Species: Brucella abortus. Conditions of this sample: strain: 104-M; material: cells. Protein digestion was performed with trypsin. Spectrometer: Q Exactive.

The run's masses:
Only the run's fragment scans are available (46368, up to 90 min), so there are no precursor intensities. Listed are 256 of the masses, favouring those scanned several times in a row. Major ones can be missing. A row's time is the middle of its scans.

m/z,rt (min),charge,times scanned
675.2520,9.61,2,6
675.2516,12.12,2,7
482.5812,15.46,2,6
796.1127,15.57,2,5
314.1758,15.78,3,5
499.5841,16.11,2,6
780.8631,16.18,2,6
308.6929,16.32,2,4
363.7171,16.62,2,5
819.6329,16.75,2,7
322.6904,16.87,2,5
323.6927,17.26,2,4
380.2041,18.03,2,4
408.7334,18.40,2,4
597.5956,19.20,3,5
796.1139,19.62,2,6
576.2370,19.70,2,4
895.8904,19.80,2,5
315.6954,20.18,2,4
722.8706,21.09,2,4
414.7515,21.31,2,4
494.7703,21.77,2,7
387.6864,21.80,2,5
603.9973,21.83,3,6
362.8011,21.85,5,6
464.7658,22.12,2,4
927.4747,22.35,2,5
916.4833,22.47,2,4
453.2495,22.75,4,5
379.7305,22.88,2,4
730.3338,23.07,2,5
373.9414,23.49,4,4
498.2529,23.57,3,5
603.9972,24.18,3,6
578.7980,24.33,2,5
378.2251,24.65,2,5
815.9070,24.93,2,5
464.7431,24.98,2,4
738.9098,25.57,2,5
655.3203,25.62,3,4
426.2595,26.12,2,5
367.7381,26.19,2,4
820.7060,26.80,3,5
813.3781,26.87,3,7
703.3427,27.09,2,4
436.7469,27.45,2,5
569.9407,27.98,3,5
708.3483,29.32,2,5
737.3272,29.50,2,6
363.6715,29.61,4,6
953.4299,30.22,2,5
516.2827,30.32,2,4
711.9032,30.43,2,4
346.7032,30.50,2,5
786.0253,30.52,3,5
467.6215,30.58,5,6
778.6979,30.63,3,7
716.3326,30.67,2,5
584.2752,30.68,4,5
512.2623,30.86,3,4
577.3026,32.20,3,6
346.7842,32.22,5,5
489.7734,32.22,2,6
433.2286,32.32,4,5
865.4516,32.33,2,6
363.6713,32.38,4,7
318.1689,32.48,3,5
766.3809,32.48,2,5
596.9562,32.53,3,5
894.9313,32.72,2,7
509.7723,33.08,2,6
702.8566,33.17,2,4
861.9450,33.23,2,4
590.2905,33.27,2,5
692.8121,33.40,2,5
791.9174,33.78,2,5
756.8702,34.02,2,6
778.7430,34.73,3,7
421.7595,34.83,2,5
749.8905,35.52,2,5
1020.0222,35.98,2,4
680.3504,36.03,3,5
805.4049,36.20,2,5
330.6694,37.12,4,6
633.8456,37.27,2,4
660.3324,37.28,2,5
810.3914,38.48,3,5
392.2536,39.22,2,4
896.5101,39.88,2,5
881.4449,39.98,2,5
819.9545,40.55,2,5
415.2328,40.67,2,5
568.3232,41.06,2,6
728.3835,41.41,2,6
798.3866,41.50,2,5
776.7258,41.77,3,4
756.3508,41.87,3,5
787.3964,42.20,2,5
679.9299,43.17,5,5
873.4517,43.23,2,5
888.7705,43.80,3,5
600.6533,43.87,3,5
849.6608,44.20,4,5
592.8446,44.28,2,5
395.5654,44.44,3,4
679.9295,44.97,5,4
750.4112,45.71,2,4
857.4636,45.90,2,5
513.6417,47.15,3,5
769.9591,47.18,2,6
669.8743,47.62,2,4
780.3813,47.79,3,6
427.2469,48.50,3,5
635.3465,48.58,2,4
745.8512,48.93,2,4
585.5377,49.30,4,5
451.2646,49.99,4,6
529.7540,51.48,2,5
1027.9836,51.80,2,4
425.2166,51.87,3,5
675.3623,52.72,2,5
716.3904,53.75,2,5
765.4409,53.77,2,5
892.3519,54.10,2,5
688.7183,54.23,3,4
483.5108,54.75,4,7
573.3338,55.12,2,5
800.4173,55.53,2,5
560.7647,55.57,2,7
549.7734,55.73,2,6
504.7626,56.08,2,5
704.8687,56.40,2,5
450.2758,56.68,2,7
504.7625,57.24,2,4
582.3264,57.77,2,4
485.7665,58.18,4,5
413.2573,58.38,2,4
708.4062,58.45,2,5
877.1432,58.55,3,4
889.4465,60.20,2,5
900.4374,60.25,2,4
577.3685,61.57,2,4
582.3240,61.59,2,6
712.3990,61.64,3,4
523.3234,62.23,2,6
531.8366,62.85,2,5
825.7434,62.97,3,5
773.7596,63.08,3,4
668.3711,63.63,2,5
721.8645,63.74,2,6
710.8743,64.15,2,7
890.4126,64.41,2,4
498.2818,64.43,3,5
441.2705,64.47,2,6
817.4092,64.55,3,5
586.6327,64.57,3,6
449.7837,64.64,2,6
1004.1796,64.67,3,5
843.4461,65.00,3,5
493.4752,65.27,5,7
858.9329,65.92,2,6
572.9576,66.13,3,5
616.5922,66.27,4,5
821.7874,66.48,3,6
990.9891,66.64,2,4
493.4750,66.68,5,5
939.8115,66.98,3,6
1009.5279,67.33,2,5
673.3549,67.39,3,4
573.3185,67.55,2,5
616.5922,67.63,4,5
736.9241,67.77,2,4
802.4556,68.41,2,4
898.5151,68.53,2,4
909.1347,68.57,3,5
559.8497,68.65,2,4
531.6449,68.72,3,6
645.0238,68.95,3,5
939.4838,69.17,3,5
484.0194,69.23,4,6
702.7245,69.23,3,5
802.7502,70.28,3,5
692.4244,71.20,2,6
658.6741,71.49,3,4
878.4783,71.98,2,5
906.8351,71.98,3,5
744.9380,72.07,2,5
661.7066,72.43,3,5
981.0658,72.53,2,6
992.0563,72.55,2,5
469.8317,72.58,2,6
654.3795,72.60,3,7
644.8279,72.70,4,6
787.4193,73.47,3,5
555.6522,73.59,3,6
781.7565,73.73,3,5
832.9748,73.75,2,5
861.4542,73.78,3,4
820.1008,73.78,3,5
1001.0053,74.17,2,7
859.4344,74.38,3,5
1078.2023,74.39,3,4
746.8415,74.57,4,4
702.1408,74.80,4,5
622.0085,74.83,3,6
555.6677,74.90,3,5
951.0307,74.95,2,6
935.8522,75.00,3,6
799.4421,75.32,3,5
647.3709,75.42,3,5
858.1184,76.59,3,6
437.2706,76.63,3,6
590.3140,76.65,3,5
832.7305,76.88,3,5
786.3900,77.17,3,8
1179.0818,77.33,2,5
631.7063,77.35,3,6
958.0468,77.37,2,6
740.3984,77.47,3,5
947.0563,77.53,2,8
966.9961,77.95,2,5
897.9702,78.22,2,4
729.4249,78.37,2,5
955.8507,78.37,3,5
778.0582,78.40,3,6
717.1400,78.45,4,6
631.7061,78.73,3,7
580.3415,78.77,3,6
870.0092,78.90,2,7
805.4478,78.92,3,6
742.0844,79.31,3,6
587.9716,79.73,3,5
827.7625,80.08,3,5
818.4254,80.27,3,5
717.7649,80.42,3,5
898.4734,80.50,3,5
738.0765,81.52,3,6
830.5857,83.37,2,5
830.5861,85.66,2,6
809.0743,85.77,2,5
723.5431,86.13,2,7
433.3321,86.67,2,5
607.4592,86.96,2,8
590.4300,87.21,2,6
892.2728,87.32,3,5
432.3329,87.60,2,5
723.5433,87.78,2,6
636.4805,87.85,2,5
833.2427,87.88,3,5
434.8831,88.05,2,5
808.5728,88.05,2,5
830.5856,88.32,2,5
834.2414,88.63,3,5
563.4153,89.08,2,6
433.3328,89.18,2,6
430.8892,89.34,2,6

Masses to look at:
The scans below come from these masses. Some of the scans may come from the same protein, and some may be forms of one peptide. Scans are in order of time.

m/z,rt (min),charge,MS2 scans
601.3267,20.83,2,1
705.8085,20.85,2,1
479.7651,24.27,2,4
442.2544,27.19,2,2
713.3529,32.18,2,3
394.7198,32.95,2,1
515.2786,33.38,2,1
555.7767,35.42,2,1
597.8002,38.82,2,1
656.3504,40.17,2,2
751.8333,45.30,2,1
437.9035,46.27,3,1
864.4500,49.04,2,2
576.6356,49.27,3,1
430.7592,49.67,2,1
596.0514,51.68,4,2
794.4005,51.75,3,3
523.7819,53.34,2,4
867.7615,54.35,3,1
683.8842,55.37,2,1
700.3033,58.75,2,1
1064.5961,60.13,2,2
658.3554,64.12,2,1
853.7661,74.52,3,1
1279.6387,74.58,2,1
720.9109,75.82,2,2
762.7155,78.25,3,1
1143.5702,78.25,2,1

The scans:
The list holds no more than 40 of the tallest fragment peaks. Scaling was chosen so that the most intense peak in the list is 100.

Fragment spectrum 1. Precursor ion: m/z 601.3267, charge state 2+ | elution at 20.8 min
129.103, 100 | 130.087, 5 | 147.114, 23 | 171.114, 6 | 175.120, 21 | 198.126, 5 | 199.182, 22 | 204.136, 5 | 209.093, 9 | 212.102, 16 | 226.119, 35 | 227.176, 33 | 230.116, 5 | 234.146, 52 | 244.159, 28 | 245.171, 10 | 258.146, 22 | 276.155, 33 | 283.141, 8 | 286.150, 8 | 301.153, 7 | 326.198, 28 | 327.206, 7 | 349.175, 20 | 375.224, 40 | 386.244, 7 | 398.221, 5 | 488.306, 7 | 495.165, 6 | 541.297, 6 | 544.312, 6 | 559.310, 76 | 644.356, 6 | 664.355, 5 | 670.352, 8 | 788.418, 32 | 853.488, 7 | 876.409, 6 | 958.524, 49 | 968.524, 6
Matched peaks:
- 147.114: y1
- 234.146: y2
- 349.175: y3
- 559.310: y5
- 788.418: y7
- 958.524: y9
- 301.153: b3
- 258.146: b5++
- 853.488: b8
- 968.524: b9
- 129.103: y1-H2O
- 130.087: y1-NH3
- 541.297: y5-H2O
- 670.352: y6-NH3
- 226.119: b2-H2O
- 283.141: b3-H2O
- 171.114: int. GL
- 230.116: int. TQ
Top candidate: DKGLTQPIDSK (99%)
Protein: Iron compound ABC transporter, periplasmic iron compound-binding protein, hypothetical (BruAb2_0530, Q578I6)

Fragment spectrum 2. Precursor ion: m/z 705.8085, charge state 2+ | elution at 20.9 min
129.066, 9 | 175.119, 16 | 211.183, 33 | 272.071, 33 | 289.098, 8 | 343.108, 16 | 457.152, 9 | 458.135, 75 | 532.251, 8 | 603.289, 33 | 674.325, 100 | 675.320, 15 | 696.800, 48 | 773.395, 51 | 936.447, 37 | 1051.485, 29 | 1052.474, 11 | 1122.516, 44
Matched peaks:
- 175.119: y1
- 532.251: y4
- 603.289: y5
- 674.325: y6
- 773.395: y7
- 1051.485: y9
- 1122.516: y10
- 289.098: b2
- 272.071: b2-NH3
- 343.108: b3-NH3
- 457.152: b4-H2O
- 458.135: b4-NH3
- 696.800: prec-H2O++
Top candidate: QC(+57.02)ADYVAANQDR (99%)
Protein: SIS domain protein (BruAb2_0518, Q578J7)

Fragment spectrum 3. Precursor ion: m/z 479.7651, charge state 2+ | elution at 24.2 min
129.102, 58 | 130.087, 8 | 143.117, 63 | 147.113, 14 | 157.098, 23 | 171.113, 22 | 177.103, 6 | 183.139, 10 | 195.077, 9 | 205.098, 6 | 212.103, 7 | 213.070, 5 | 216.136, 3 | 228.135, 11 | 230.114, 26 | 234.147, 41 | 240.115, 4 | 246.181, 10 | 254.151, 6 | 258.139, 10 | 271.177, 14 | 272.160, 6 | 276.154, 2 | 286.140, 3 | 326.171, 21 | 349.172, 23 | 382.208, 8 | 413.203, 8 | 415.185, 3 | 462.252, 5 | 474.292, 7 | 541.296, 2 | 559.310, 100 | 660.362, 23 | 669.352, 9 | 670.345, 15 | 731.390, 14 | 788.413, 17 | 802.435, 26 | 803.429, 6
Relative to scan 1, the neutral mass is about 243.12 Da lighter. Shared peaks include scan 1's y1, y2, y3, y5 and y7.
Matched peaks:
- 147.113: y1
- 234.147: y2
- 349.172: y3
- 462.252: y4
- 559.310: y5
- 788.413: y7
- 171.113: b2
- 272.160: b3
- 129.102: y1-H2O
- 130.087: y1-NH3
- 216.136: y2-H2O
- 541.296: y5-H2O
- 669.352: y6-H2O
- 670.345: y6-NH3
- 254.151: b3-H2O
- 382.208: b4-H2O
- 143.117: a2
- 212.103: int. TQ-H2O
- 230.114: int. TQ
- 326.171: int. PID
- 413.203: int. PIDS
Top candidate: GLTQPIDSK (99%)
Protein: Iron compound ABC transporter, periplasmic iron compound-binding protein, hypothetical (BruAb2_0530, Q578I6)
Likely interfering peptide: GVAAGEVEVK (2+), giving b2 157.098, b3 228.135, y2 246.181, y4 474.292, y6 660.362, y7 731.390, y8 802.435

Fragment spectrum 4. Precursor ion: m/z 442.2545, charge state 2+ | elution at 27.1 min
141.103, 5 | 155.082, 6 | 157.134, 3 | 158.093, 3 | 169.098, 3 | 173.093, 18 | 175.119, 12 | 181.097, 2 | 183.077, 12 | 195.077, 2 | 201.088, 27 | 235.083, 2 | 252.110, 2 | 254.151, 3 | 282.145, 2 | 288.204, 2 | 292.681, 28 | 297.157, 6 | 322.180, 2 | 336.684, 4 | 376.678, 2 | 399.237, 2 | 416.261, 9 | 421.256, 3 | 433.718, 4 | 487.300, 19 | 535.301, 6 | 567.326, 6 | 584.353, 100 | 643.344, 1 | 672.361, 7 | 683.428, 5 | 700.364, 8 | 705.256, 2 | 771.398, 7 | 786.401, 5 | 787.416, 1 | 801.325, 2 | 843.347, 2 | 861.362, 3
Matched peaks:
- 175.119: y1
- 288.204: y2
- 416.261: y3
- 487.300: y4
- 584.353: y5
- 292.681: y5++
- 683.428: y6
- 201.088: b2
- 158.093: y1-NH3
- 399.237: y3-NH3
- 567.326: y5-NH3
- 183.077: b2-H2O
- 282.145: b3-H2O
- 173.093: a2
- 141.103: int. PA-CO
- 169.098: int. PA
- 297.157: int. PAQ
Top candidate: EAVPAQLR (99%)
Protein: Iron compound ABC transporter, periplasmic iron compound-binding protein, hypothetical (BruAb2_0530, Q578I6)

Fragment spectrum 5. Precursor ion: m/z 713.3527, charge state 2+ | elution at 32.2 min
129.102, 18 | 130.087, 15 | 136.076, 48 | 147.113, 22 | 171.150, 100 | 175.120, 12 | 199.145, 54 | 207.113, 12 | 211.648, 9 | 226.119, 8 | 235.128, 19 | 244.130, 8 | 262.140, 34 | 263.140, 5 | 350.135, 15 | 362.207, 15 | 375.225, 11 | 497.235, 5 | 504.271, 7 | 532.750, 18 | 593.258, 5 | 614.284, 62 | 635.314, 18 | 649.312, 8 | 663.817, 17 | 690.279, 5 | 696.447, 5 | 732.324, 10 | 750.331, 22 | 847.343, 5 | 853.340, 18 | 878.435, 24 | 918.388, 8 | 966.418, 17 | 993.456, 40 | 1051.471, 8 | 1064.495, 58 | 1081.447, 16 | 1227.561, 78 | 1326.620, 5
Matched peaks:
- 147.113: y1
- 262.140: y2
- 375.225: y3
- 504.271: y4
- 635.314: y5
- 750.331: y6
- 878.435: y7
- 993.456: y8
- 497.235: y8++
- 1064.495: y9
- 532.750: y9++
- 1227.561: y10
- 614.284: y10++
- 1326.620: y11
- 663.817: y11++
- 199.145: b2
- 362.207: b3
- 1051.471: b9
- 129.102: y1-H2O
- 130.087: y1-NH3
- 244.130: y2-H2O
- 732.324: y6-H2O
- 171.150: a2
- 263.140: int. VY
- 350.135: int. YAD
- 136.076: immonium Y
Top candidate: VVYADKDMEIDK (99%)
Protein: Iron compound ABC transporter, periplasmic iron compound-binding protein, hypothetical (BruAb2_0530, Q578I6)

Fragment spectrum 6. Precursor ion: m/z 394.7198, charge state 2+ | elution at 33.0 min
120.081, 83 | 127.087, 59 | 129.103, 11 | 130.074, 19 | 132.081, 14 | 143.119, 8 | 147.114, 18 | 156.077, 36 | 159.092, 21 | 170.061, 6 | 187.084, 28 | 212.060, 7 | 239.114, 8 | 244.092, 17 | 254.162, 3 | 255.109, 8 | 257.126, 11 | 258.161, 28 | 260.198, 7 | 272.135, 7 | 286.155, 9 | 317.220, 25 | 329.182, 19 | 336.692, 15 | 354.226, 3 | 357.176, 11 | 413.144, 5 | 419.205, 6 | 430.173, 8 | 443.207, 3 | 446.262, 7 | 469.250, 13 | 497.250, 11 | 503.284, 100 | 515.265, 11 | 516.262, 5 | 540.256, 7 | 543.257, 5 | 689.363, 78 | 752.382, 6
Matched peaks:
- 147.114: y1
- 260.198: y2
- 317.220: y3
- 446.262: y4
- 503.284: y5
- 689.363: y6
- 286.155: b2
- 129.103: y1-H2O
- 258.161: a2
- 244.092: int. GEG
- 357.176: int. GEGI
- 430.173: int. WGEG
- 159.092: immonium W
Top candidate: VWGEGIK (99%)
Protein: Iron compound ABC transporter, periplasmic iron compound-binding protein, hypothetical (BruAb2_0530, Q578I6)
Likely interfering peptide: FDRPQPWTH (3+), giving y1 156.077, y2 257.126, b3 419.205, y3 443.207, b4 516.262, y4 540.256

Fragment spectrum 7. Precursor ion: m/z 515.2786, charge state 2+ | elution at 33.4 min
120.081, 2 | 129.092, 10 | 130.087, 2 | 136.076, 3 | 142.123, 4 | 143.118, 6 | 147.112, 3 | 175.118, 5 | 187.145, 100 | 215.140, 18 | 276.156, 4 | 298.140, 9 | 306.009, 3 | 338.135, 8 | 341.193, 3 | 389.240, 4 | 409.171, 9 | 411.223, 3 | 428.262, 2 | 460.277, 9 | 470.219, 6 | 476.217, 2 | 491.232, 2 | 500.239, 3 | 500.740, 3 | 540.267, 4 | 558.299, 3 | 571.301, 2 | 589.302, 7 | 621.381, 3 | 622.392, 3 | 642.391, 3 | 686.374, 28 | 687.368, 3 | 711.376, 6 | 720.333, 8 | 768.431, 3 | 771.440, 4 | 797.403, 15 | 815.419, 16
Matched peaks:
- 147.112: y1
- 276.156: y2
- 389.240: y3
- 460.277: y4
- 686.374: y6
- 815.419: y7
- 215.140: b2
- 130.087: y1-NH3
- 797.403: y7-H2O
- 187.145: a2
- 298.140: int. PEA
- 411.223: int. PEAL
- 540.267: int. PEALE
Top candidate: TIEPEALEK (99%)
Protein: SIS domain protein (BruAb2_0518, Q578J7)

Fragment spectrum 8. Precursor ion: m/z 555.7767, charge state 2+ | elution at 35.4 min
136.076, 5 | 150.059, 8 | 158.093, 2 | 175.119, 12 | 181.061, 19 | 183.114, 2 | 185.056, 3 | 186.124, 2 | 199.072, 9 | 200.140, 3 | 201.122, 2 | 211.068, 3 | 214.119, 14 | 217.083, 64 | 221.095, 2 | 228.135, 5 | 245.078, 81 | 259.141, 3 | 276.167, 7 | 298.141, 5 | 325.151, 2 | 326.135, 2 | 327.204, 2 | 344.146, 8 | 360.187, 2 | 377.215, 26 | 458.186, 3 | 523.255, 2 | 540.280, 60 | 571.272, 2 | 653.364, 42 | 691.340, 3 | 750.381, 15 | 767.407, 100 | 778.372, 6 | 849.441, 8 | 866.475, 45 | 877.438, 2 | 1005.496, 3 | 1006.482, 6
Matched peaks:
- 175.119: y1
- 276.167: y2
- 377.215: y3
- 540.280: y4
- 653.364: y5
- 767.407: y6
- 866.475: y7
- 245.078: b2
- 344.146: b3
- 458.186: b4
- 571.272: b5
- 158.093: y1-NH3
- 259.141: y2-NH3
- 360.187: y3-NH3
- 523.255: y4-NH3
- 750.381: y6-NH3
- 849.441: y7-NH3
- 326.135: b3-H2O
- 217.083: a2
- 186.124: int. VN-CO
- 200.140: int. NL-CO
- 214.119: int. VN
- 228.135: int. NL
- 327.204: int. VNL
- 136.076: immonium Y
Top candidate: DEVNLYTTR (99%)
Protein: Iron compound ABC transporter, periplasmic iron compound-binding protein, hypothetical (BruAb2_0530, Q578I6)

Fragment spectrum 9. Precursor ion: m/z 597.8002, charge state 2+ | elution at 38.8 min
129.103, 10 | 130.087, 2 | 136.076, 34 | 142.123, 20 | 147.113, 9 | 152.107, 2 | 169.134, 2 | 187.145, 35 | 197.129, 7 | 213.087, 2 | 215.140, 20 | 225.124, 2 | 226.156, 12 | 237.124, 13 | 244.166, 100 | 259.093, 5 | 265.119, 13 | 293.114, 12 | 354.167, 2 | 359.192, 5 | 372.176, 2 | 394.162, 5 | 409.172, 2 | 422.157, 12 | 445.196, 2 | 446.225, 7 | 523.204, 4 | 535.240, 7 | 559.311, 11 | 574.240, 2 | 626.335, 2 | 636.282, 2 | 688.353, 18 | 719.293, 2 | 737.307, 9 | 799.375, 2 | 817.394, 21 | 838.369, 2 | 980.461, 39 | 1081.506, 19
Matched peaks:
- 147.113: y1
- 244.166: y2
- 359.192: y3
- 446.225: y4
- 559.311: y5
- 688.353: y6
- 817.394: y7
- 980.461: y8
- 1081.506: y9
- 215.140: b2
- 636.282: b5
- 129.103: y1-H2O
- 130.087: y1-NH3
- 226.156: y2-H2O
- 799.375: y7-H2O
- 197.129: b2-H2O
- 187.145: a2
- 213.087: int. DP
- 237.124: int. TY-CO
- 259.093: int. EE
- 265.119: int. TY
- 293.114: int. YE
- 354.167: int. EEL-H2O
- 372.176: int. EEL
- 394.162: int. TYE
- 422.157: int. YEE
- 445.196: int. ELSD
- 523.204: int. TYEE
- 535.240: int. YEEL
- 136.076: immonium Y
Top candidate: ITYEELSDPK (99%)
Protein: Iron compound ABC transporter, periplasmic iron compound-binding protein, hypothetical (BruAb2_0530, Q578I6)

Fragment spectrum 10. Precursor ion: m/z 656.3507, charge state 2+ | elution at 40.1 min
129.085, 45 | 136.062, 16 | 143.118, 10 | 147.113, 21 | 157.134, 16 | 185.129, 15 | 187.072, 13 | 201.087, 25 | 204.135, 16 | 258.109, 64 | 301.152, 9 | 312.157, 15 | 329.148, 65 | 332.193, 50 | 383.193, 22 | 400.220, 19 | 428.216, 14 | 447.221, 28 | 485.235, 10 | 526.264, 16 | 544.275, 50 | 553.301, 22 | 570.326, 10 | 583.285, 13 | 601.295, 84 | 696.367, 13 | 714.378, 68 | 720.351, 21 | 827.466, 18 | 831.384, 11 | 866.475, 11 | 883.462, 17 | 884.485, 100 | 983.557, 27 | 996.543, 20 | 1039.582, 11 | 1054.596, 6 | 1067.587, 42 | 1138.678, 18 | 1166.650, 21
Matched peaks:
- 147.113: y1
- 204.135: y2
- 601.295: b6
- 714.378: b7
- 583.285: b12++
- 696.367: b7-H2O
Top candidate: MAVPAMLHSAVGK (45%)
Protein: SIS domain protein (BruAb2_0518, Q578J7), if the peptide is right

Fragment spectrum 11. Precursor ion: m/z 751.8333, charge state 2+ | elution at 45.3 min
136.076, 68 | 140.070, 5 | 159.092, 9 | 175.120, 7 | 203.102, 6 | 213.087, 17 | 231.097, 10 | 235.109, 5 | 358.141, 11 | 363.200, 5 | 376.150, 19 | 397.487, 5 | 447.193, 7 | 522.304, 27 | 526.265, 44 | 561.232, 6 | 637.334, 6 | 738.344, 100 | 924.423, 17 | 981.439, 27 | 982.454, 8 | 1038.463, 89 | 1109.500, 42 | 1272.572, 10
Matched peaks:
- 175.120: y1
- 363.200: y3
- 526.265: y4
- 738.344: y6
- 924.423: y7
- 981.439: y8
- 1038.463: y9
- 1109.500: y10
- 1272.572: y11
- 231.097: b2
- 213.087: b2-H2O
- 376.150: b3-H2O
- 447.193: b4-H2O
- 561.232: b6-H2O
- 203.102: a2
- 235.109: int. YA
- 136.076: immonium Y
- 159.092: immonium W
Top candidate: ETYAGGWPDYSTR (99%)
Protein: SIS domain protein (BruAb2_0518, Q578J7)

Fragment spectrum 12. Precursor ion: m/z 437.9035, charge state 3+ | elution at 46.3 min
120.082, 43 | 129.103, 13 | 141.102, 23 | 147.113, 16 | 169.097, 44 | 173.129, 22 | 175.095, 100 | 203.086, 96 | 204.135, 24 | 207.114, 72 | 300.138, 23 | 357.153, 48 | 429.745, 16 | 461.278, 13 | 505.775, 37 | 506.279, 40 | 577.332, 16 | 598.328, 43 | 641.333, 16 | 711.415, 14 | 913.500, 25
Matched peaks:
- 147.113: y1
- 204.135: y2
- 461.278: y5
- 598.328: y6
- 711.415: y7
- 913.500: y9
- 505.775: y10++
- 203.086: b2
- 129.103: y1-H2O
- 300.138: int. PAM
- 506.279: y10++ 13C
Top candidate: MAVPAMLHSAVGK (99%)
Protein: SIS domain protein (BruAb2_0518, Q578J7)

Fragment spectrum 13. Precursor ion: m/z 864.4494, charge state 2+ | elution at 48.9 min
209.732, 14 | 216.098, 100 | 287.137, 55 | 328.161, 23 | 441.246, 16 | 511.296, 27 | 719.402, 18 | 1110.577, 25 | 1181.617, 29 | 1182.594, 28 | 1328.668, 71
Matched peaks:
- 511.296: y5
- 719.402: y7
- 1110.577: y10
- 1181.617: y11
- 1328.668: y12
- 216.098: b2
- 287.137: b3
Top candidate: NTALFADYIAHHGVAK (90%)
Protein: Iron compound ABC transporter, periplasmic iron compound-binding protein, hypothetical (BruAb2_0530, Q578I6)

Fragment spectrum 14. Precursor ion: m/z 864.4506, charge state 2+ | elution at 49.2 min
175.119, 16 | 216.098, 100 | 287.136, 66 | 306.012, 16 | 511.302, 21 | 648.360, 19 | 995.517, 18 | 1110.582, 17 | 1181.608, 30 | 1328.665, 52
The same precursor as scan 13 and at about the same time. Recurring here: that scan's b2, b3, y5, y10, y11 and y12.
Matched peaks:
- 511.302: y5
- 648.360: y6
- 1110.582: y10
- 1181.608: y11
- 1328.665: y12
- 216.098: b2
- 287.136: b3
Top candidate: NTALFADYIAHHGVAK (90%)
Protein: Iron compound ABC transporter, periplasmic iron compound-binding protein, hypothetical (BruAb2_0530, Q578I6)

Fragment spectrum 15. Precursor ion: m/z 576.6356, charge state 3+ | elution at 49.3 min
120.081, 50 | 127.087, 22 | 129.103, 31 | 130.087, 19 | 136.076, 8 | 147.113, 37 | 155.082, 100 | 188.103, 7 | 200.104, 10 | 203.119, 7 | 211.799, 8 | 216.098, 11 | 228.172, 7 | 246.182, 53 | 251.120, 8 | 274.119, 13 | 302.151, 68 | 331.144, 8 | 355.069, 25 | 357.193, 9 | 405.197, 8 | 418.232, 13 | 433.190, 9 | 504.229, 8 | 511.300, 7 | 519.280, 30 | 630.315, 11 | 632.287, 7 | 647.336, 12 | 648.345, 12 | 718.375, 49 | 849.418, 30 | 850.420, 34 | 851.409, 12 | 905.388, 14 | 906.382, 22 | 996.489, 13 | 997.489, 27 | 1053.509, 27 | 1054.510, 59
Same neutral mass as scan 14, in a different charge state and at about the same time. Recurring here: scan 14's b2, y5 and y6.
Matched peaks:
- 147.113: y1
- 511.300: y5
- 648.345: y6
- 216.098: b2
- 129.103: y1-H2O
- 130.087: y1-NH3
- 188.103: a2
- 120.081: immonium F
- 136.076: immonium Y
Top candidate: NTALFADYIAHHGVAK (55%)
Protein: Iron compound ABC transporter, periplasmic iron compound-binding protein, hypothetical (BruAb2_0530, Q578I6), if the peptide is right

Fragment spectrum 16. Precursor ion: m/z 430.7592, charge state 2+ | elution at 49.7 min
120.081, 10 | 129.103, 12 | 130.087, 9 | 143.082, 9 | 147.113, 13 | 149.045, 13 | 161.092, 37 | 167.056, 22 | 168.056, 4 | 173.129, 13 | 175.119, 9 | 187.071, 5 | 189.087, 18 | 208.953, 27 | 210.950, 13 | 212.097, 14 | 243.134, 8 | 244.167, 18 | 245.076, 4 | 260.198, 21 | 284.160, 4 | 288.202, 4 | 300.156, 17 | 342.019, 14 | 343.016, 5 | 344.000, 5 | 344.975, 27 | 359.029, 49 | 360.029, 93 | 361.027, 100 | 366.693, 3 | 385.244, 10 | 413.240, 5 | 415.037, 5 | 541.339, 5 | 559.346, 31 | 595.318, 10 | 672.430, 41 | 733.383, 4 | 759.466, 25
Matched peaks:
- 147.113: y1
- 260.198: y2
- 559.346: y5
- 672.430: y6
- 759.466: y7
- 189.087: b2
- 129.103: y1-H2O
- 130.087: y1-NH3
- 541.339: y5-H2O
- 284.160: b3-H2O
- 161.092: a2
- 300.156: int. LEG
- 413.240: int. LEGL
Top candidate: TSLEGLLK (99%)
Protein: SIS domain protein (BruAb2_0518, Q578J7)

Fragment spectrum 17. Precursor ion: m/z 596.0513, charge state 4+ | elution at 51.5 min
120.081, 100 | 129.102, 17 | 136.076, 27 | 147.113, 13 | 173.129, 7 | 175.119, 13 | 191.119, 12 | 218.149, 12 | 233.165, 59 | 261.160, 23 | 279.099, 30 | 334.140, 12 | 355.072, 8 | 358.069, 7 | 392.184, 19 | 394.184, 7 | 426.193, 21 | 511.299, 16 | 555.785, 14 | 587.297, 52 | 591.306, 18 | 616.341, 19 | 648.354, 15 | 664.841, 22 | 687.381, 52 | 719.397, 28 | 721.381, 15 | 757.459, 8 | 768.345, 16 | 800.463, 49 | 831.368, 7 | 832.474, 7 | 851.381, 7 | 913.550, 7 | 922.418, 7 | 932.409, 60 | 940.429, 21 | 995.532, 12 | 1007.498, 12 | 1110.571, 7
Compared with scan 14, the neutral mass is about 653.29 Da heavier. Shared peaks include that scan's y5, y6 and y10. Shifted by that mass: scan 14's b3 to 940.429 (b9 here).
Matched peaks:
- 147.113: y1
- 218.149: y2
- 511.299: y5
- 648.354: y6
- 719.397: y7
- 832.474: y8
- 995.532: y9
- 1110.571: y10
- 555.785: y10++
- 591.306: y11++
- 664.841: y12++
- 721.381: y13++
- 394.184: b4
- 768.345: b7
- 940.429: b9
- 129.102: y1-H2O
- 851.381: b8-H2O
- 426.193: b8-H2O++
- 922.418: b9-H2O
- 233.165: int. LF-CO
- 261.160: int. LF
- 334.140: int. FAD
- 120.081: immonium F
- 136.076: immonium Y
Top candidate: AGQHPYNTALFADYIAHHGVAK (99%)
Protein: Iron compound ABC transporter, periplasmic iron compound-binding protein, hypothetical (BruAb2_0530, Q578I6)
Likely interfering peptide: YDILAQEALR (2+), giving y1 175.119, b2 279.099, b3 392.184, y5 616.341, y6 687.381, y7 800.463, y8 913.550

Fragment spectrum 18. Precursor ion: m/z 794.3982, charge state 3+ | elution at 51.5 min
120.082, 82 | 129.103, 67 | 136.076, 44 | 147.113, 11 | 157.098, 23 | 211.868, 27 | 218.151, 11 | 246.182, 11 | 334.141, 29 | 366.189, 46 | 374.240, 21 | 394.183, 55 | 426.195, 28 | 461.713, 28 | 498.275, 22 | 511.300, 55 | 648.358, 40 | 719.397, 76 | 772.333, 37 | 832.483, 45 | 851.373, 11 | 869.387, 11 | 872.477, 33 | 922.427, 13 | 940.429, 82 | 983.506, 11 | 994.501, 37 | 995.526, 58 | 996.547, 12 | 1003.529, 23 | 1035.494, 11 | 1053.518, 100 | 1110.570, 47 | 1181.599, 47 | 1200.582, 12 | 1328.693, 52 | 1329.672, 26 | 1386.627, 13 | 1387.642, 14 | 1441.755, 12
The same neutral mass as scan 17, in a different charge state and at about the same time. Recurring here: that scan's y1, y2, y5, y6, y7, y8, y9 and y10.
Matched peaks:
- 147.113: y1
- 218.151: y2
- 374.240: y4
- 511.300: y5
- 648.358: y6
- 719.397: y7
- 832.483: y8
- 995.526: y9
- 498.275: y9++
- 1110.570: y10
- 1181.599: y11
- 1328.693: y12
- 1441.755: y13
- 994.501: y18++
- 394.183: b4
- 869.387: b8
- 940.429: b9
- 1053.518: b10
- 1200.582: b11
- 1386.627: b13
- 129.103: y1-H2O
- 851.373: b8-H2O
- 426.195: b8-H2O++
- 922.427: b9-H2O
- 461.713: b9-H2O++
- 1035.494: b10-H2O
- 366.189: a4
- 157.098: int. GV
- 334.141: int. FAD
- 120.082: immonium F
- 136.076: immonium Y
- 1387.642: b13 13C
Top candidate: AGQHPYNTALFADYIAHHGVAK (99%)
Protein: Iron compound ABC transporter, periplasmic iron compound-binding protein, hypothetical (BruAb2_0530, Q578I6)

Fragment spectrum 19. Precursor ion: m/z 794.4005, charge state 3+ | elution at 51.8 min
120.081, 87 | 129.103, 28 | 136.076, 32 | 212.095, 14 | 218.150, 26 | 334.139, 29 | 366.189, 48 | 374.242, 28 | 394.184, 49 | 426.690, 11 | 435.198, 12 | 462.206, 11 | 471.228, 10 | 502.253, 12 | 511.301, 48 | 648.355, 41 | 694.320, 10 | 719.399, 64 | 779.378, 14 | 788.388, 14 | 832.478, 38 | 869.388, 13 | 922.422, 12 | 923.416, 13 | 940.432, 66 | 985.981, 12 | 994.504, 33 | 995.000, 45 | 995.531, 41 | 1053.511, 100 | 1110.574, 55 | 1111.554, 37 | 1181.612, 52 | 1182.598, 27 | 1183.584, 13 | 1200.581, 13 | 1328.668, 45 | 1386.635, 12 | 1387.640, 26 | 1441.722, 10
Same neutral mass as scan 17, in a different charge state and at about the same time. Recurring here: scan 17's b9, y2, y5, y6, y7, y8, y9 and y10.
Matched peaks:
- 218.150: y2
- 374.242: y4
- 511.301: y5
- 648.355: y6
- 719.399: y7
- 832.478: y8
- 995.531: y9
- 1110.574: y10
- 1181.612: y11
- 1328.668: y12
- 994.504: y18++
- 394.184: b4
- 869.388: b8
- 435.198: b8++
- 940.432: b9
- 1053.511: b10
- 1200.581: b11
- 1386.635: b13
- 129.103: y1-H2O
- 985.981: y18-NH3++
- 426.690: b8-NH3++
- 922.422: b9-H2O
- 923.416: b9-NH3
- 462.206: b9-NH3++
- 366.189: a4
- 788.388: prec-H2O+++
- 334.139: int. FAD
- 120.081: immonium F
- 136.076: immonium Y
- 995.000: y18++ 13C
Top candidate: AGQHPYNTALFADYIAHHGVAK (99%)
Protein: Iron compound ABC transporter, periplasmic iron compound-binding protein, hypothetical (BruAb2_0530, Q578I6)

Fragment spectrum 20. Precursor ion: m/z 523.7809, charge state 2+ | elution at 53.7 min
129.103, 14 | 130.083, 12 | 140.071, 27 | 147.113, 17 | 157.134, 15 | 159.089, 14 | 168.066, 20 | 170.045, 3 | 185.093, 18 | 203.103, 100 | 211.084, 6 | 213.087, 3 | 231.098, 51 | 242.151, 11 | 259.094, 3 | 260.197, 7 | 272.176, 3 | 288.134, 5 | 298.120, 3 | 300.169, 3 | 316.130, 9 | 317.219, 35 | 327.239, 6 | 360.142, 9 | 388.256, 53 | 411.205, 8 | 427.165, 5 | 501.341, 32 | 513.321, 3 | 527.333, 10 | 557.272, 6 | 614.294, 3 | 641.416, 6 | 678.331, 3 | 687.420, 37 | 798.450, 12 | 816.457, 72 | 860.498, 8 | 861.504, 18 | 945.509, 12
Matched peaks:
- 147.113: y1
- 260.197: y2
- 317.219: y3
- 388.256: y4
- 501.341: y5
- 687.420: y6
- 816.457: y7
- 945.509: y8
- 231.098: b2
- 360.142: b3
- 129.103: y1-H2O
- 798.450: y7-H2O
- 213.087: b2-H2O
- 203.103: a2
- 242.151: int. LAG
- 259.094: int. EE
- 272.176: int. WL-CO
- 288.134: int. EW-CO
- 298.120: int. EW-H2O
- 300.169: int. WL
- 316.130: int. EW
- 159.089: immonium W
Top candidate: TEEWLAGLK (99%)
Protein: Iron compound ABC transporter, periplasmic iron compound-binding protein, hypothetical (BruAb2_0530, Q578I6)

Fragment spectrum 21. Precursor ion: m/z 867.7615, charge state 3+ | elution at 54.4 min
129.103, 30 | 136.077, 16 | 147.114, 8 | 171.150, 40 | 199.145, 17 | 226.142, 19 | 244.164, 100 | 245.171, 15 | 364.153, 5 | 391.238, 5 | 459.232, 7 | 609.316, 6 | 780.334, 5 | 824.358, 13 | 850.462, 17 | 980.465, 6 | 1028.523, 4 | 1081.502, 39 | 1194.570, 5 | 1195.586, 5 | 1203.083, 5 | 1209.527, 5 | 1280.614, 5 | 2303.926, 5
Relative to scan 9, the neutral mass is about 1406.68 Da heavier. The peaks in common include scan 9's y1, y2, y8 and y9.
Matched peaks:
- 147.114: y1
- 244.164: y2
- 980.465: y8
- 1081.502: y9
- 1194.570: y10
- 199.145: b2
- 129.103: y1-H2O
- 171.150: a2
- 136.077: immonium Y
Top candidate: VVYADKDMEIDKITYEELSDPK (90%)
Protein: Iron compound ABC transporter, periplasmic iron compound-binding protein, hypothetical (BruAb2_0530, Q578I6)

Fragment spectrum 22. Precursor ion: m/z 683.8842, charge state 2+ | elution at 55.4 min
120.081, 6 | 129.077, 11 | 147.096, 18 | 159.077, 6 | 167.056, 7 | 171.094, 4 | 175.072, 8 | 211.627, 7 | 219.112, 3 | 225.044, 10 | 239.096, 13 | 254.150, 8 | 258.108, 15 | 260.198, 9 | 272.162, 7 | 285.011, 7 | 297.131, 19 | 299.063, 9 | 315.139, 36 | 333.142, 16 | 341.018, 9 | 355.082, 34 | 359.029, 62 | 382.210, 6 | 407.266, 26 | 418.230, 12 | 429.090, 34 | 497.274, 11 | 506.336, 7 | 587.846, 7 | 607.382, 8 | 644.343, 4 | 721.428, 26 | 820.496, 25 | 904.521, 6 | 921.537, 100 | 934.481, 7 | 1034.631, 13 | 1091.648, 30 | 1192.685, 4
Matched peaks:
- 260.198: y2
- 407.266: y3
- 506.336: y4
- 607.382: y5
- 721.428: y6
- 820.496: y7
- 921.537: y8
- 1034.631: y9
- 1091.648: y10
- 175.072: b2
- 333.142: b4
- 904.521: y8-NH3
- 587.846: y11-H2O++
- 258.108: b3-H2O
- 159.077: int. TG
- 254.150: int. TGI-H2O
- 272.162: int. TGI
- 120.081: immonium F
Top candidate: SSTGITVNTVFLK (99%)
Protein: Iron compound ABC transporter, periplasmic iron compound-binding protein, hypothetical (BruAb2_0530, Q578I6)

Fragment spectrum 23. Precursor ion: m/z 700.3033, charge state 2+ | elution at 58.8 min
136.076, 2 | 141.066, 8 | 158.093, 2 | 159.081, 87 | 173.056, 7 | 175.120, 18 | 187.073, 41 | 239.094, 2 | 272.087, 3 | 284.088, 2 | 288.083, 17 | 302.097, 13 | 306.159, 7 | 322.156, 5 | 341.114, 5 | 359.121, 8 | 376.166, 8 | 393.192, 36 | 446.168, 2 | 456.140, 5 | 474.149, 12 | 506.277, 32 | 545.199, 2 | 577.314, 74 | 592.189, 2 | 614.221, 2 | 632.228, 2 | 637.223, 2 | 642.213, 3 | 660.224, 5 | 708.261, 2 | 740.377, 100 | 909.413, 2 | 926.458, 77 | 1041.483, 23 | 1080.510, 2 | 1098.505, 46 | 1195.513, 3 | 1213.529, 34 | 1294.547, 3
Matched peaks:
- 175.120: y1
- 306.159: y2
- 393.192: y3
- 506.277: y4
- 577.314: y5
- 740.377: y6
- 926.458: y7
- 1041.483: y8
- 1098.505: y9
- 1213.529: y10
- 187.073: b2
- 302.097: b3
- 359.121: b4
- 474.149: b5
- 660.224: b6
- 158.093: y1-NH3
- 376.166: y3-NH3
- 1195.513: y10-H2O
- 284.088: b3-H2O
- 341.114: b4-H2O
- 456.140: b5-H2O
- 642.213: b6-H2O
- 632.228: a6
- 173.056: int. DG
- 288.083: int. DGD
- 136.076: immonium Y
Top candidate: DADGDWYALSMR (99%)
Protein: Iron compound ABC transporter, periplasmic iron compound-binding protein, hypothetical (BruAb2_0530, Q578I6)

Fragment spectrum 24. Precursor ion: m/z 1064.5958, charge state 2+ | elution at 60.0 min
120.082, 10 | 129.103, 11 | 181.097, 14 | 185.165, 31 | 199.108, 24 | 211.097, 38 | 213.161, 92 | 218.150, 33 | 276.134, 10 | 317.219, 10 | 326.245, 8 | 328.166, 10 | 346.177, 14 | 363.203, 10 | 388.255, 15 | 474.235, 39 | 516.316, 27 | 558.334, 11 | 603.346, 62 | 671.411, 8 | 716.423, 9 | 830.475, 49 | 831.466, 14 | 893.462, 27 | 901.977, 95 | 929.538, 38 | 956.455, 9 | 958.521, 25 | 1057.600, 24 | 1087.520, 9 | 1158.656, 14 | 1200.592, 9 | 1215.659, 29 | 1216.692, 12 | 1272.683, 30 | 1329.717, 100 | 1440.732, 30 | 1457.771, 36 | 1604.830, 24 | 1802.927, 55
Matched peaks:
- 218.150: y2
- 317.219: y3
- 388.255: y4
- 516.316: y6
- 603.346: y7
- 716.423: y8
- 830.475: y9
- 929.538: y10
- 1057.600: y11
- 1158.656: y12
- 1215.659: y13
- 1272.683: y14
- 1329.717: y15
- 1457.771: y16
- 1604.830: y17
- 1802.927: y19
- 901.977: y19++
- 958.521: y20++
- 213.161: b2
- 326.245: b3
- 671.411: b6
- 129.103: y1-H2O
- 1440.732: y16-NH3
- 893.462: y19-NH3++
- 185.165: a2
- 181.097: int. PT-H2O
- 199.108: int. PT
- 276.134: int. FQ
- 328.166: int. PTF-H2O
- 346.177: int. PTF
- 474.235: int. PTFQ
- 120.082: immonium F
Top candidate: VLLPTFQGGGTQVNISGAAVAK (99%)
Protein: Iron compound ABC transporter, periplasmic iron compound-binding protein, hypothetical (BruAb2_0530, Q578I6)

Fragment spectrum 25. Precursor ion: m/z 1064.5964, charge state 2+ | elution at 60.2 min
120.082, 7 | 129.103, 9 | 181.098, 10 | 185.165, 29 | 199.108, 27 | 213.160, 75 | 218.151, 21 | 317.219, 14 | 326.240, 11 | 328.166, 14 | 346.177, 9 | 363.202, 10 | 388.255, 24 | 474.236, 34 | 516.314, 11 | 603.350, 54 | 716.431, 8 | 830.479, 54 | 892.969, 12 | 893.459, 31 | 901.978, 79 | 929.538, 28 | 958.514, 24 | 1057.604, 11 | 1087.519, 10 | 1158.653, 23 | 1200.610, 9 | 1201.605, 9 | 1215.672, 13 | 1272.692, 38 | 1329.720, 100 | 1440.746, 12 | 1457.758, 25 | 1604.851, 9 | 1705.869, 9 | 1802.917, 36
Same precursor as scan 24 and at about the same time. The peaks in common include that scan's y13, y14, y15, y16, y17, y19, y19++ and y20++.
Matched peaks:
- 218.151: y2
- 317.219: y3
- 388.255: y4
- 516.314: y6
- 603.350: y7
- 716.431: y8
- 830.479: y9
- 929.538: y10
- 1057.604: y11
- 1158.653: y12
- 1215.672: y13
- 1272.692: y14
- 1329.720: y15
- 1457.758: y16
- 1604.851: y17
- 1705.869: y18
- 1802.917: y19
- 901.978: y19++
- 958.514: y20++
- 213.160: b2
- 326.240: b3
- 129.103: y1-H2O
- 1440.746: y16-NH3
- 892.969: y19-H2O++
- 893.459: y19-NH3++
- 185.165: a2
- 181.098: int. PT-H2O
- 199.108: int. PT
- 328.166: int. PTF-H2O
- 346.177: int. PTF
- 474.236: int. PTFQ
- 120.082: immonium F
Top candidate: VLLPTFQGGGTQVNISGAAVAK (99%)
Protein: Iron compound ABC transporter, periplasmic iron compound-binding protein, hypothetical (BruAb2_0530, Q578I6)

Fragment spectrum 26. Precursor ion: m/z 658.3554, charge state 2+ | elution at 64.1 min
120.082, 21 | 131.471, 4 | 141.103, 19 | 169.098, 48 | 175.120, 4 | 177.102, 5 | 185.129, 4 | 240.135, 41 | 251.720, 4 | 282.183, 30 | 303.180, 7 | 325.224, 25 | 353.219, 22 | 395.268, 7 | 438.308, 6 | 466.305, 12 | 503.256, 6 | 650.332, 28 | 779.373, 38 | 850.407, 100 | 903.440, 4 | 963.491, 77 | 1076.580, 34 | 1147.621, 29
Matched peaks:
- 175.120: y1
- 303.180: y3
- 503.256: y5
- 650.332: y6
- 779.373: y7
- 850.407: y8
- 963.491: y9
- 1076.580: y10
- 1147.621: y11
- 169.098: b2
- 240.135: b3
- 353.219: b4
- 466.305: b5
- 141.103: a2
- 325.224: a4
- 438.308: a5
- 185.129: int. AL
- 282.183: int. PAL
- 395.268: int. PALL
- 120.082: immonium F
Top candidate: APALLAEFAEAGR (99%)
Protein: SIS domain protein (BruAb2_0518, Q578J7)

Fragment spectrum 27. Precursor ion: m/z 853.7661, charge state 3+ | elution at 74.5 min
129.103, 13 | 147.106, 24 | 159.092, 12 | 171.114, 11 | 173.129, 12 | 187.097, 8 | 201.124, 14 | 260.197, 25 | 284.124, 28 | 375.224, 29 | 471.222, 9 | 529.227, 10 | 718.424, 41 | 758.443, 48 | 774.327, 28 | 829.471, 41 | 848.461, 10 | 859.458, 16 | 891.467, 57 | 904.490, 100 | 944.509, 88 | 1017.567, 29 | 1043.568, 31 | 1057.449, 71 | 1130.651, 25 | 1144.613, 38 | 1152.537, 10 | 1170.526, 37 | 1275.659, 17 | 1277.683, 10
Matched peaks:
- 260.197: y2
- 375.224: y3
- 758.443: y7
- 829.471: y8
- 944.509: y9
- 1043.568: y10
- 1144.613: y11
- 1275.659: y12
- 171.114: b2
- 774.327: b8
- 1057.449: b11
- 1170.526: b12
- 129.103: y1-H2O
- 1152.537: b12-H2O
- 173.129: int. TV-CO
- 201.124: int. TV
- 284.124: int. PAD
Top candidate: VASEGENSPADILMTVDAGNLVDLK isolated at M+1 (99%)
Protein: Iron compound ABC transporter, periplasmic iron compound-binding protein, hypothetical (BruAb2_0530, Q578I6)

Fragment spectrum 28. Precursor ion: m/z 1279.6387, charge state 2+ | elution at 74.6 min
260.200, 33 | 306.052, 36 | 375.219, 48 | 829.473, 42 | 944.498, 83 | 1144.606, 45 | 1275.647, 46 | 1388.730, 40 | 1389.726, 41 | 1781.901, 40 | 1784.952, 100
Matched peaks:
- 260.200: y2
- 375.219: y3
- 829.473: y8
- 944.498: y9
- 1144.606: y11
- 1275.647: y12
- 1388.730: y13
- 1784.952: y17
- 1389.726: y13 13C
Top candidate: VASEGENSPADILMTVDAGNLVDLK (90%)
Protein: Iron compound ABC transporter, periplasmic iron compound-binding protein, hypothetical (BruAb2_0530, Q578I6)

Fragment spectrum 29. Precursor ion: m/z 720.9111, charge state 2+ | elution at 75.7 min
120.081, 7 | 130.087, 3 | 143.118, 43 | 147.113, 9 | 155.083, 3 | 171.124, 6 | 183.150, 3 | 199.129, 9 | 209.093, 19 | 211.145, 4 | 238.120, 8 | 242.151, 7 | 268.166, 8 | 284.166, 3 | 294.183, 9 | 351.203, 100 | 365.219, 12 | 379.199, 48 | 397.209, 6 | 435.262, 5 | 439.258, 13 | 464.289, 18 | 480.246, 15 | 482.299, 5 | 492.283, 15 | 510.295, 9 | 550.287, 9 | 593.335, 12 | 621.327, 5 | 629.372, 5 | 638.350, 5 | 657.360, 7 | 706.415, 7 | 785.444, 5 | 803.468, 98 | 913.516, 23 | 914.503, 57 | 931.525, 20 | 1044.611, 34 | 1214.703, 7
Matched peaks:
- 147.113: y1
- 294.183: y2
- 365.219: y3
- 480.246: y4
- 593.335: y5
- 706.415: y6
- 803.468: y7
- 931.525: y8
- 1044.611: y9
- 397.209: b4
- 510.295: b5
- 638.350: b6
- 130.087: y1-NH3
- 913.516: y8-H2O
- 914.503: y8-NH3
- 209.093: b2-H2O
- 379.199: b4-H2O
- 492.283: b5-H2O
- 621.327: b6-NH3
- 482.299: a5
- 155.083: int. PG
- 183.150: int. PL-CO
- 211.145: int. PL
- 242.151: int. IQ
- 268.166: int. PGL
- 439.258: int. PLLD
- 657.360: int. PLLDAF
- 120.081: immonium F
Top candidate: EPGLIQPLLDAFK (99%)
Protein: Iron compound ABC transporter, periplasmic iron compound-binding protein, hypothetical (BruAb2_0530, Q578I6)

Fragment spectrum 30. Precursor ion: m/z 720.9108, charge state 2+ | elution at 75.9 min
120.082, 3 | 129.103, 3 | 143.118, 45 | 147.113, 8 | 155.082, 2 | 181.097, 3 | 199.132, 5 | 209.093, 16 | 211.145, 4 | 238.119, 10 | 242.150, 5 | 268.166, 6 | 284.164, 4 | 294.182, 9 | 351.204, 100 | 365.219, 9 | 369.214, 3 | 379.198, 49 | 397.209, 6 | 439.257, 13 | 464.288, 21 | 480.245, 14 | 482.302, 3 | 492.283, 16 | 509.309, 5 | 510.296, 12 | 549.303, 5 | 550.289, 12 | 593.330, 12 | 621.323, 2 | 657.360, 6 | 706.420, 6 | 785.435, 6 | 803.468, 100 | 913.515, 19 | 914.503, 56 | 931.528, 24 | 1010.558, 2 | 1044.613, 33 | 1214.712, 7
The same precursor as scan 29 and at about the same time. Shared peaks include that scan's y2, y3, y4, y5, y6, y7, y8 and y9.
Matched peaks:
- 147.113: y1
- 294.182: y2
- 365.219: y3
- 480.245: y4
- 593.330: y5
- 706.420: y6
- 803.468: y7
- 931.528: y8
- 1044.613: y9
- 1214.712: y11
- 397.209: b4
- 510.296: b5
- 129.103: y1-H2O
- 913.515: y8-H2O
- 914.503: y8-NH3
- 209.093: b2-H2O
- 379.198: b4-H2O
- 492.283: b5-H2O
- 621.323: b6-NH3
- 369.214: a4
- 482.302: a5
- 155.082: int. PG
- 211.145: int. PL
- 242.150: int. IQ
- 268.166: int. PGL
- 439.257: int. PLLD
- 509.309: int. PGLIQ
- 657.360: int. PLLDAF
- 120.082: immonium F
Top candidate: EPGLIQPLLDAFK (99%)
Protein: Iron compound ABC transporter, periplasmic iron compound-binding protein, hypothetical (BruAb2_0530, Q578I6)

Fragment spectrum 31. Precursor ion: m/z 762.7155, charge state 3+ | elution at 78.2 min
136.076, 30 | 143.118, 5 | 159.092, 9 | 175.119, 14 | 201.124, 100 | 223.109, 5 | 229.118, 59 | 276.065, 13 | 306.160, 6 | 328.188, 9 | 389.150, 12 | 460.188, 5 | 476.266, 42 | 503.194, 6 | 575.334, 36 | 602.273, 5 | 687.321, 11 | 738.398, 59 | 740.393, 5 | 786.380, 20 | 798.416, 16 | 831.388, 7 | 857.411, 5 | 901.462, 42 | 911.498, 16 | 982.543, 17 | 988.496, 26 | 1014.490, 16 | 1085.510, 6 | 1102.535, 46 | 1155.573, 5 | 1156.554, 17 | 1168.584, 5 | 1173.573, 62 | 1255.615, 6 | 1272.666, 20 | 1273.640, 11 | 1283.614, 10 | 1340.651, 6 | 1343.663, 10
Matched peaks:
- 175.119: y1
- 306.160: y2
- 476.266: y4
- 575.334: y5
- 738.398: y6
- 901.462: y7
- 988.496: y8
- 1102.535: y9
- 1173.573: y10
- 229.118: b2
- 328.188: b3
- 1014.490: b10
- 1085.510: y9-NH3
- 1155.573: y10-H2O
- 1156.554: y10-NH3
- 1255.615: y11-NH3
- 857.411: y15-H2O++
- 201.124: a2
- 276.065: int. C(+57.02)D
- 389.150: int. IC(+57.02)D
- 460.188: int. C(+57.02)DLA
- 136.076: immonium Y
Top candidate: DIVGGIC(+57.02)DLAVANSYYVGLMR (99%)
Protein: Iron compound ABC transporter, periplasmic iron compound-binding protein, hypothetical (BruAb2_0530, Q578I6)

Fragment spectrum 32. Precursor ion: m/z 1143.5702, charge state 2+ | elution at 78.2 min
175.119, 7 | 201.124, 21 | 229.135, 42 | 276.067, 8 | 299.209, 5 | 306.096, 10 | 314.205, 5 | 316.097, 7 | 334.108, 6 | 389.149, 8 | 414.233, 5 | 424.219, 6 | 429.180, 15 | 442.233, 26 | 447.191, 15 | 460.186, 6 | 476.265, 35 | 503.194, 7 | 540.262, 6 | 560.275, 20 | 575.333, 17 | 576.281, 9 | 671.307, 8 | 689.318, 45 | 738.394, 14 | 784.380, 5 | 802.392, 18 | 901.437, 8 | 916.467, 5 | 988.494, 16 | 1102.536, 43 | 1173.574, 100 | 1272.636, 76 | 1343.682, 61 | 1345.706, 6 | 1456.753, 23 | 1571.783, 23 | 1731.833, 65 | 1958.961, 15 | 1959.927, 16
The same neutral mass as scan 31, in a different charge state and at about the same time. The peaks in common include scan 31's y1, y4, y5, y6, y8, y9 and y10.
Matched peaks:
- 175.119: y1
- 476.265: y4
- 575.333: y5
- 738.394: y6
- 988.494: y8
- 1102.536: y9
- 1173.574: y10
- 1272.636: y11
- 1343.682: y12
- 1456.753: y13
- 1571.783: y14
- 1731.833: y15
- 1958.961: y18
- 442.233: b5
- 424.219: b5-H2O
- 201.124: a2
- 414.233: a5
- 276.067: int. C(+57.02)D
- 389.149: int. IC(+57.02)D
- 460.186: int. C(+57.02)DLA
Top candidate: DIVGGIC(+57.02)DLAVANSYYVGLMR (99%)
Protein: Iron compound ABC transporter, periplasmic iron compound-binding protein, hypothetical (BruAb2_0530, Q578I6)

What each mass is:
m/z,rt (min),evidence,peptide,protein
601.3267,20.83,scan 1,DKGLTQPIDSK,"Iron compound ABC transporter, periplasmic iron compound-binding protein, hypothetical (Q578I6)"
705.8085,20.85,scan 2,QC(+57.02)ADYVAANQDR,SIS domain protein (Q578J7)
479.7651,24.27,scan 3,GLTQPIDSK,"Iron compound ABC transporter, periplasmic iron compound-binding protein, hypothetical (Q578I6)"
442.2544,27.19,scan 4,EAVPAQLR,"Iron compound ABC transporter, periplasmic iron compound-binding protein, hypothetical (Q578I6)"
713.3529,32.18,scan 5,VVYADKDMEIDK,"Iron compound ABC transporter, periplasmic iron compound-binding protein, hypothetical (Q578I6)"
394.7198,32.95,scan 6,VWGEGIK,"Iron compound ABC transporter, periplasmic iron compound-binding protein, hypothetical (Q578I6)"
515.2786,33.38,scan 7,TIEPEALEK,SIS domain protein (Q578J7)
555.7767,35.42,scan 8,DEVNLYTTR,"Iron compound ABC transporter, periplasmic iron compound-binding protein, hypothetical (Q578I6)"
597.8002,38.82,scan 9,ITYEELSDPK,"Iron compound ABC transporter, periplasmic iron compound-binding protein, hypothetical (Q578I6)"
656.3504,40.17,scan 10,MAVPAMLHSAVGK (only a guess),"SIS domain protein (Q578J7), if the peptide is right"
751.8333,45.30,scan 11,ETYAGGWPDYSTR,SIS domain protein (Q578J7)
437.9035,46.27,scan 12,MAVPAMLHSAVGK,SIS domain protein (Q578J7)
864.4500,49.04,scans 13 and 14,NTALFADYIAHHGVAK,"Iron compound ABC transporter, periplasmic iron compound-binding protein, hypothetical (Q578I6)"
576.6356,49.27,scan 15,NTALFADYIAHHGVAK (uncertain),"Iron compound ABC transporter, periplasmic iron compound-binding protein, hypothetical (Q578I6), if the peptide is right"
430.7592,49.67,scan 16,TSLEGLLK,SIS domain protein (Q578J7)
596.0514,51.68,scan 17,AGQHPYNTALFADYIAHHGVAK,"Iron compound ABC transporter, periplasmic iron compound-binding protein, hypothetical (Q578I6)"
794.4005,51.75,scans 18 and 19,AGQHPYNTALFADYIAHHGVAK,"Iron compound ABC transporter, periplasmic iron compound-binding protein, hypothetical (Q578I6)"
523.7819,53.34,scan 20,TEEWLAGLK,"Iron compound ABC transporter, periplasmic iron compound-binding protein, hypothetical (Q578I6)"
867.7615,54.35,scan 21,VVYADKDMEIDKITYEELSDPK,"Iron compound ABC transporter, periplasmic iron compound-binding protein, hypothetical (Q578I6)"
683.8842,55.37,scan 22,SSTGITVNTVFLK,"Iron compound ABC transporter, periplasmic iron compound-binding protein, hypothetical (Q578I6)"
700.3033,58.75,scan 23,DADGDWYALSMR,"Iron compound ABC transporter, periplasmic iron compound-binding protein, hypothetical (Q578I6)"
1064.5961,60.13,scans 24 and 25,VLLPTFQGGGTQVNISGAAVAK,"Iron compound ABC transporter, periplasmic iron compound-binding protein, hypothetical (Q578I6)"
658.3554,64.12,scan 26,APALLAEFAEAGR,SIS domain protein (Q578J7)
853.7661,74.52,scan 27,VASEGENSPADILMTVDAGNLVDLK isolated at M+1,"Iron compound ABC transporter, periplasmic iron compound-binding protein, hypothetical (Q578I6)"
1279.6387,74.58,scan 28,VASEGENSPADILMTVDAGNLVDLK,"Iron compound ABC transporter, periplasmic iron compound-binding protein, hypothetical (Q578I6)"
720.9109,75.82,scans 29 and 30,EPGLIQPLLDAFK,"Iron compound ABC transporter, periplasmic iron compound-binding protein, hypothetical (Q578I6)"
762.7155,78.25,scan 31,DIVGGIC(+57.02)DLAVANSYYVGLMR,"Iron compound ABC transporter, periplasmic iron compound-binding protein, hypothetical (Q578I6)"
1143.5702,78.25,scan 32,DIVGGIC(+57.02)DLAVANSYYVGLMR,"Iron compound ABC transporter, periplasmic iron compound-binding protein, hypothetical (Q578I6)"

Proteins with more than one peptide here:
- Scans 1, 3, 4, 5, 6, 8, 9, 13, 14, 17, 18, 19, 20, 21, 22, 23, 24, 25, 27, 28, 29, 30, 31 and 32: 17 peptides of Iron compound ABC transporter, periplasmic iron compound-binding protein, hypothetical (BruAb2_0530, Q578I6). These scans cover residues 24-58, 65-100, 104-123, 126-147, 156-186, 203-223 and 233-261 of its 339 residues. Scan 15 may belong here too.
- Scans 2, 7, 11, 12, 16 and 26: 6 peptides of SIS domain protein (BruAb2_0518, Q578J7). These scans cover residues 34-45, 86-98, 110-139 and 172-184 of its 276 residues. Scan 10 may belong here too.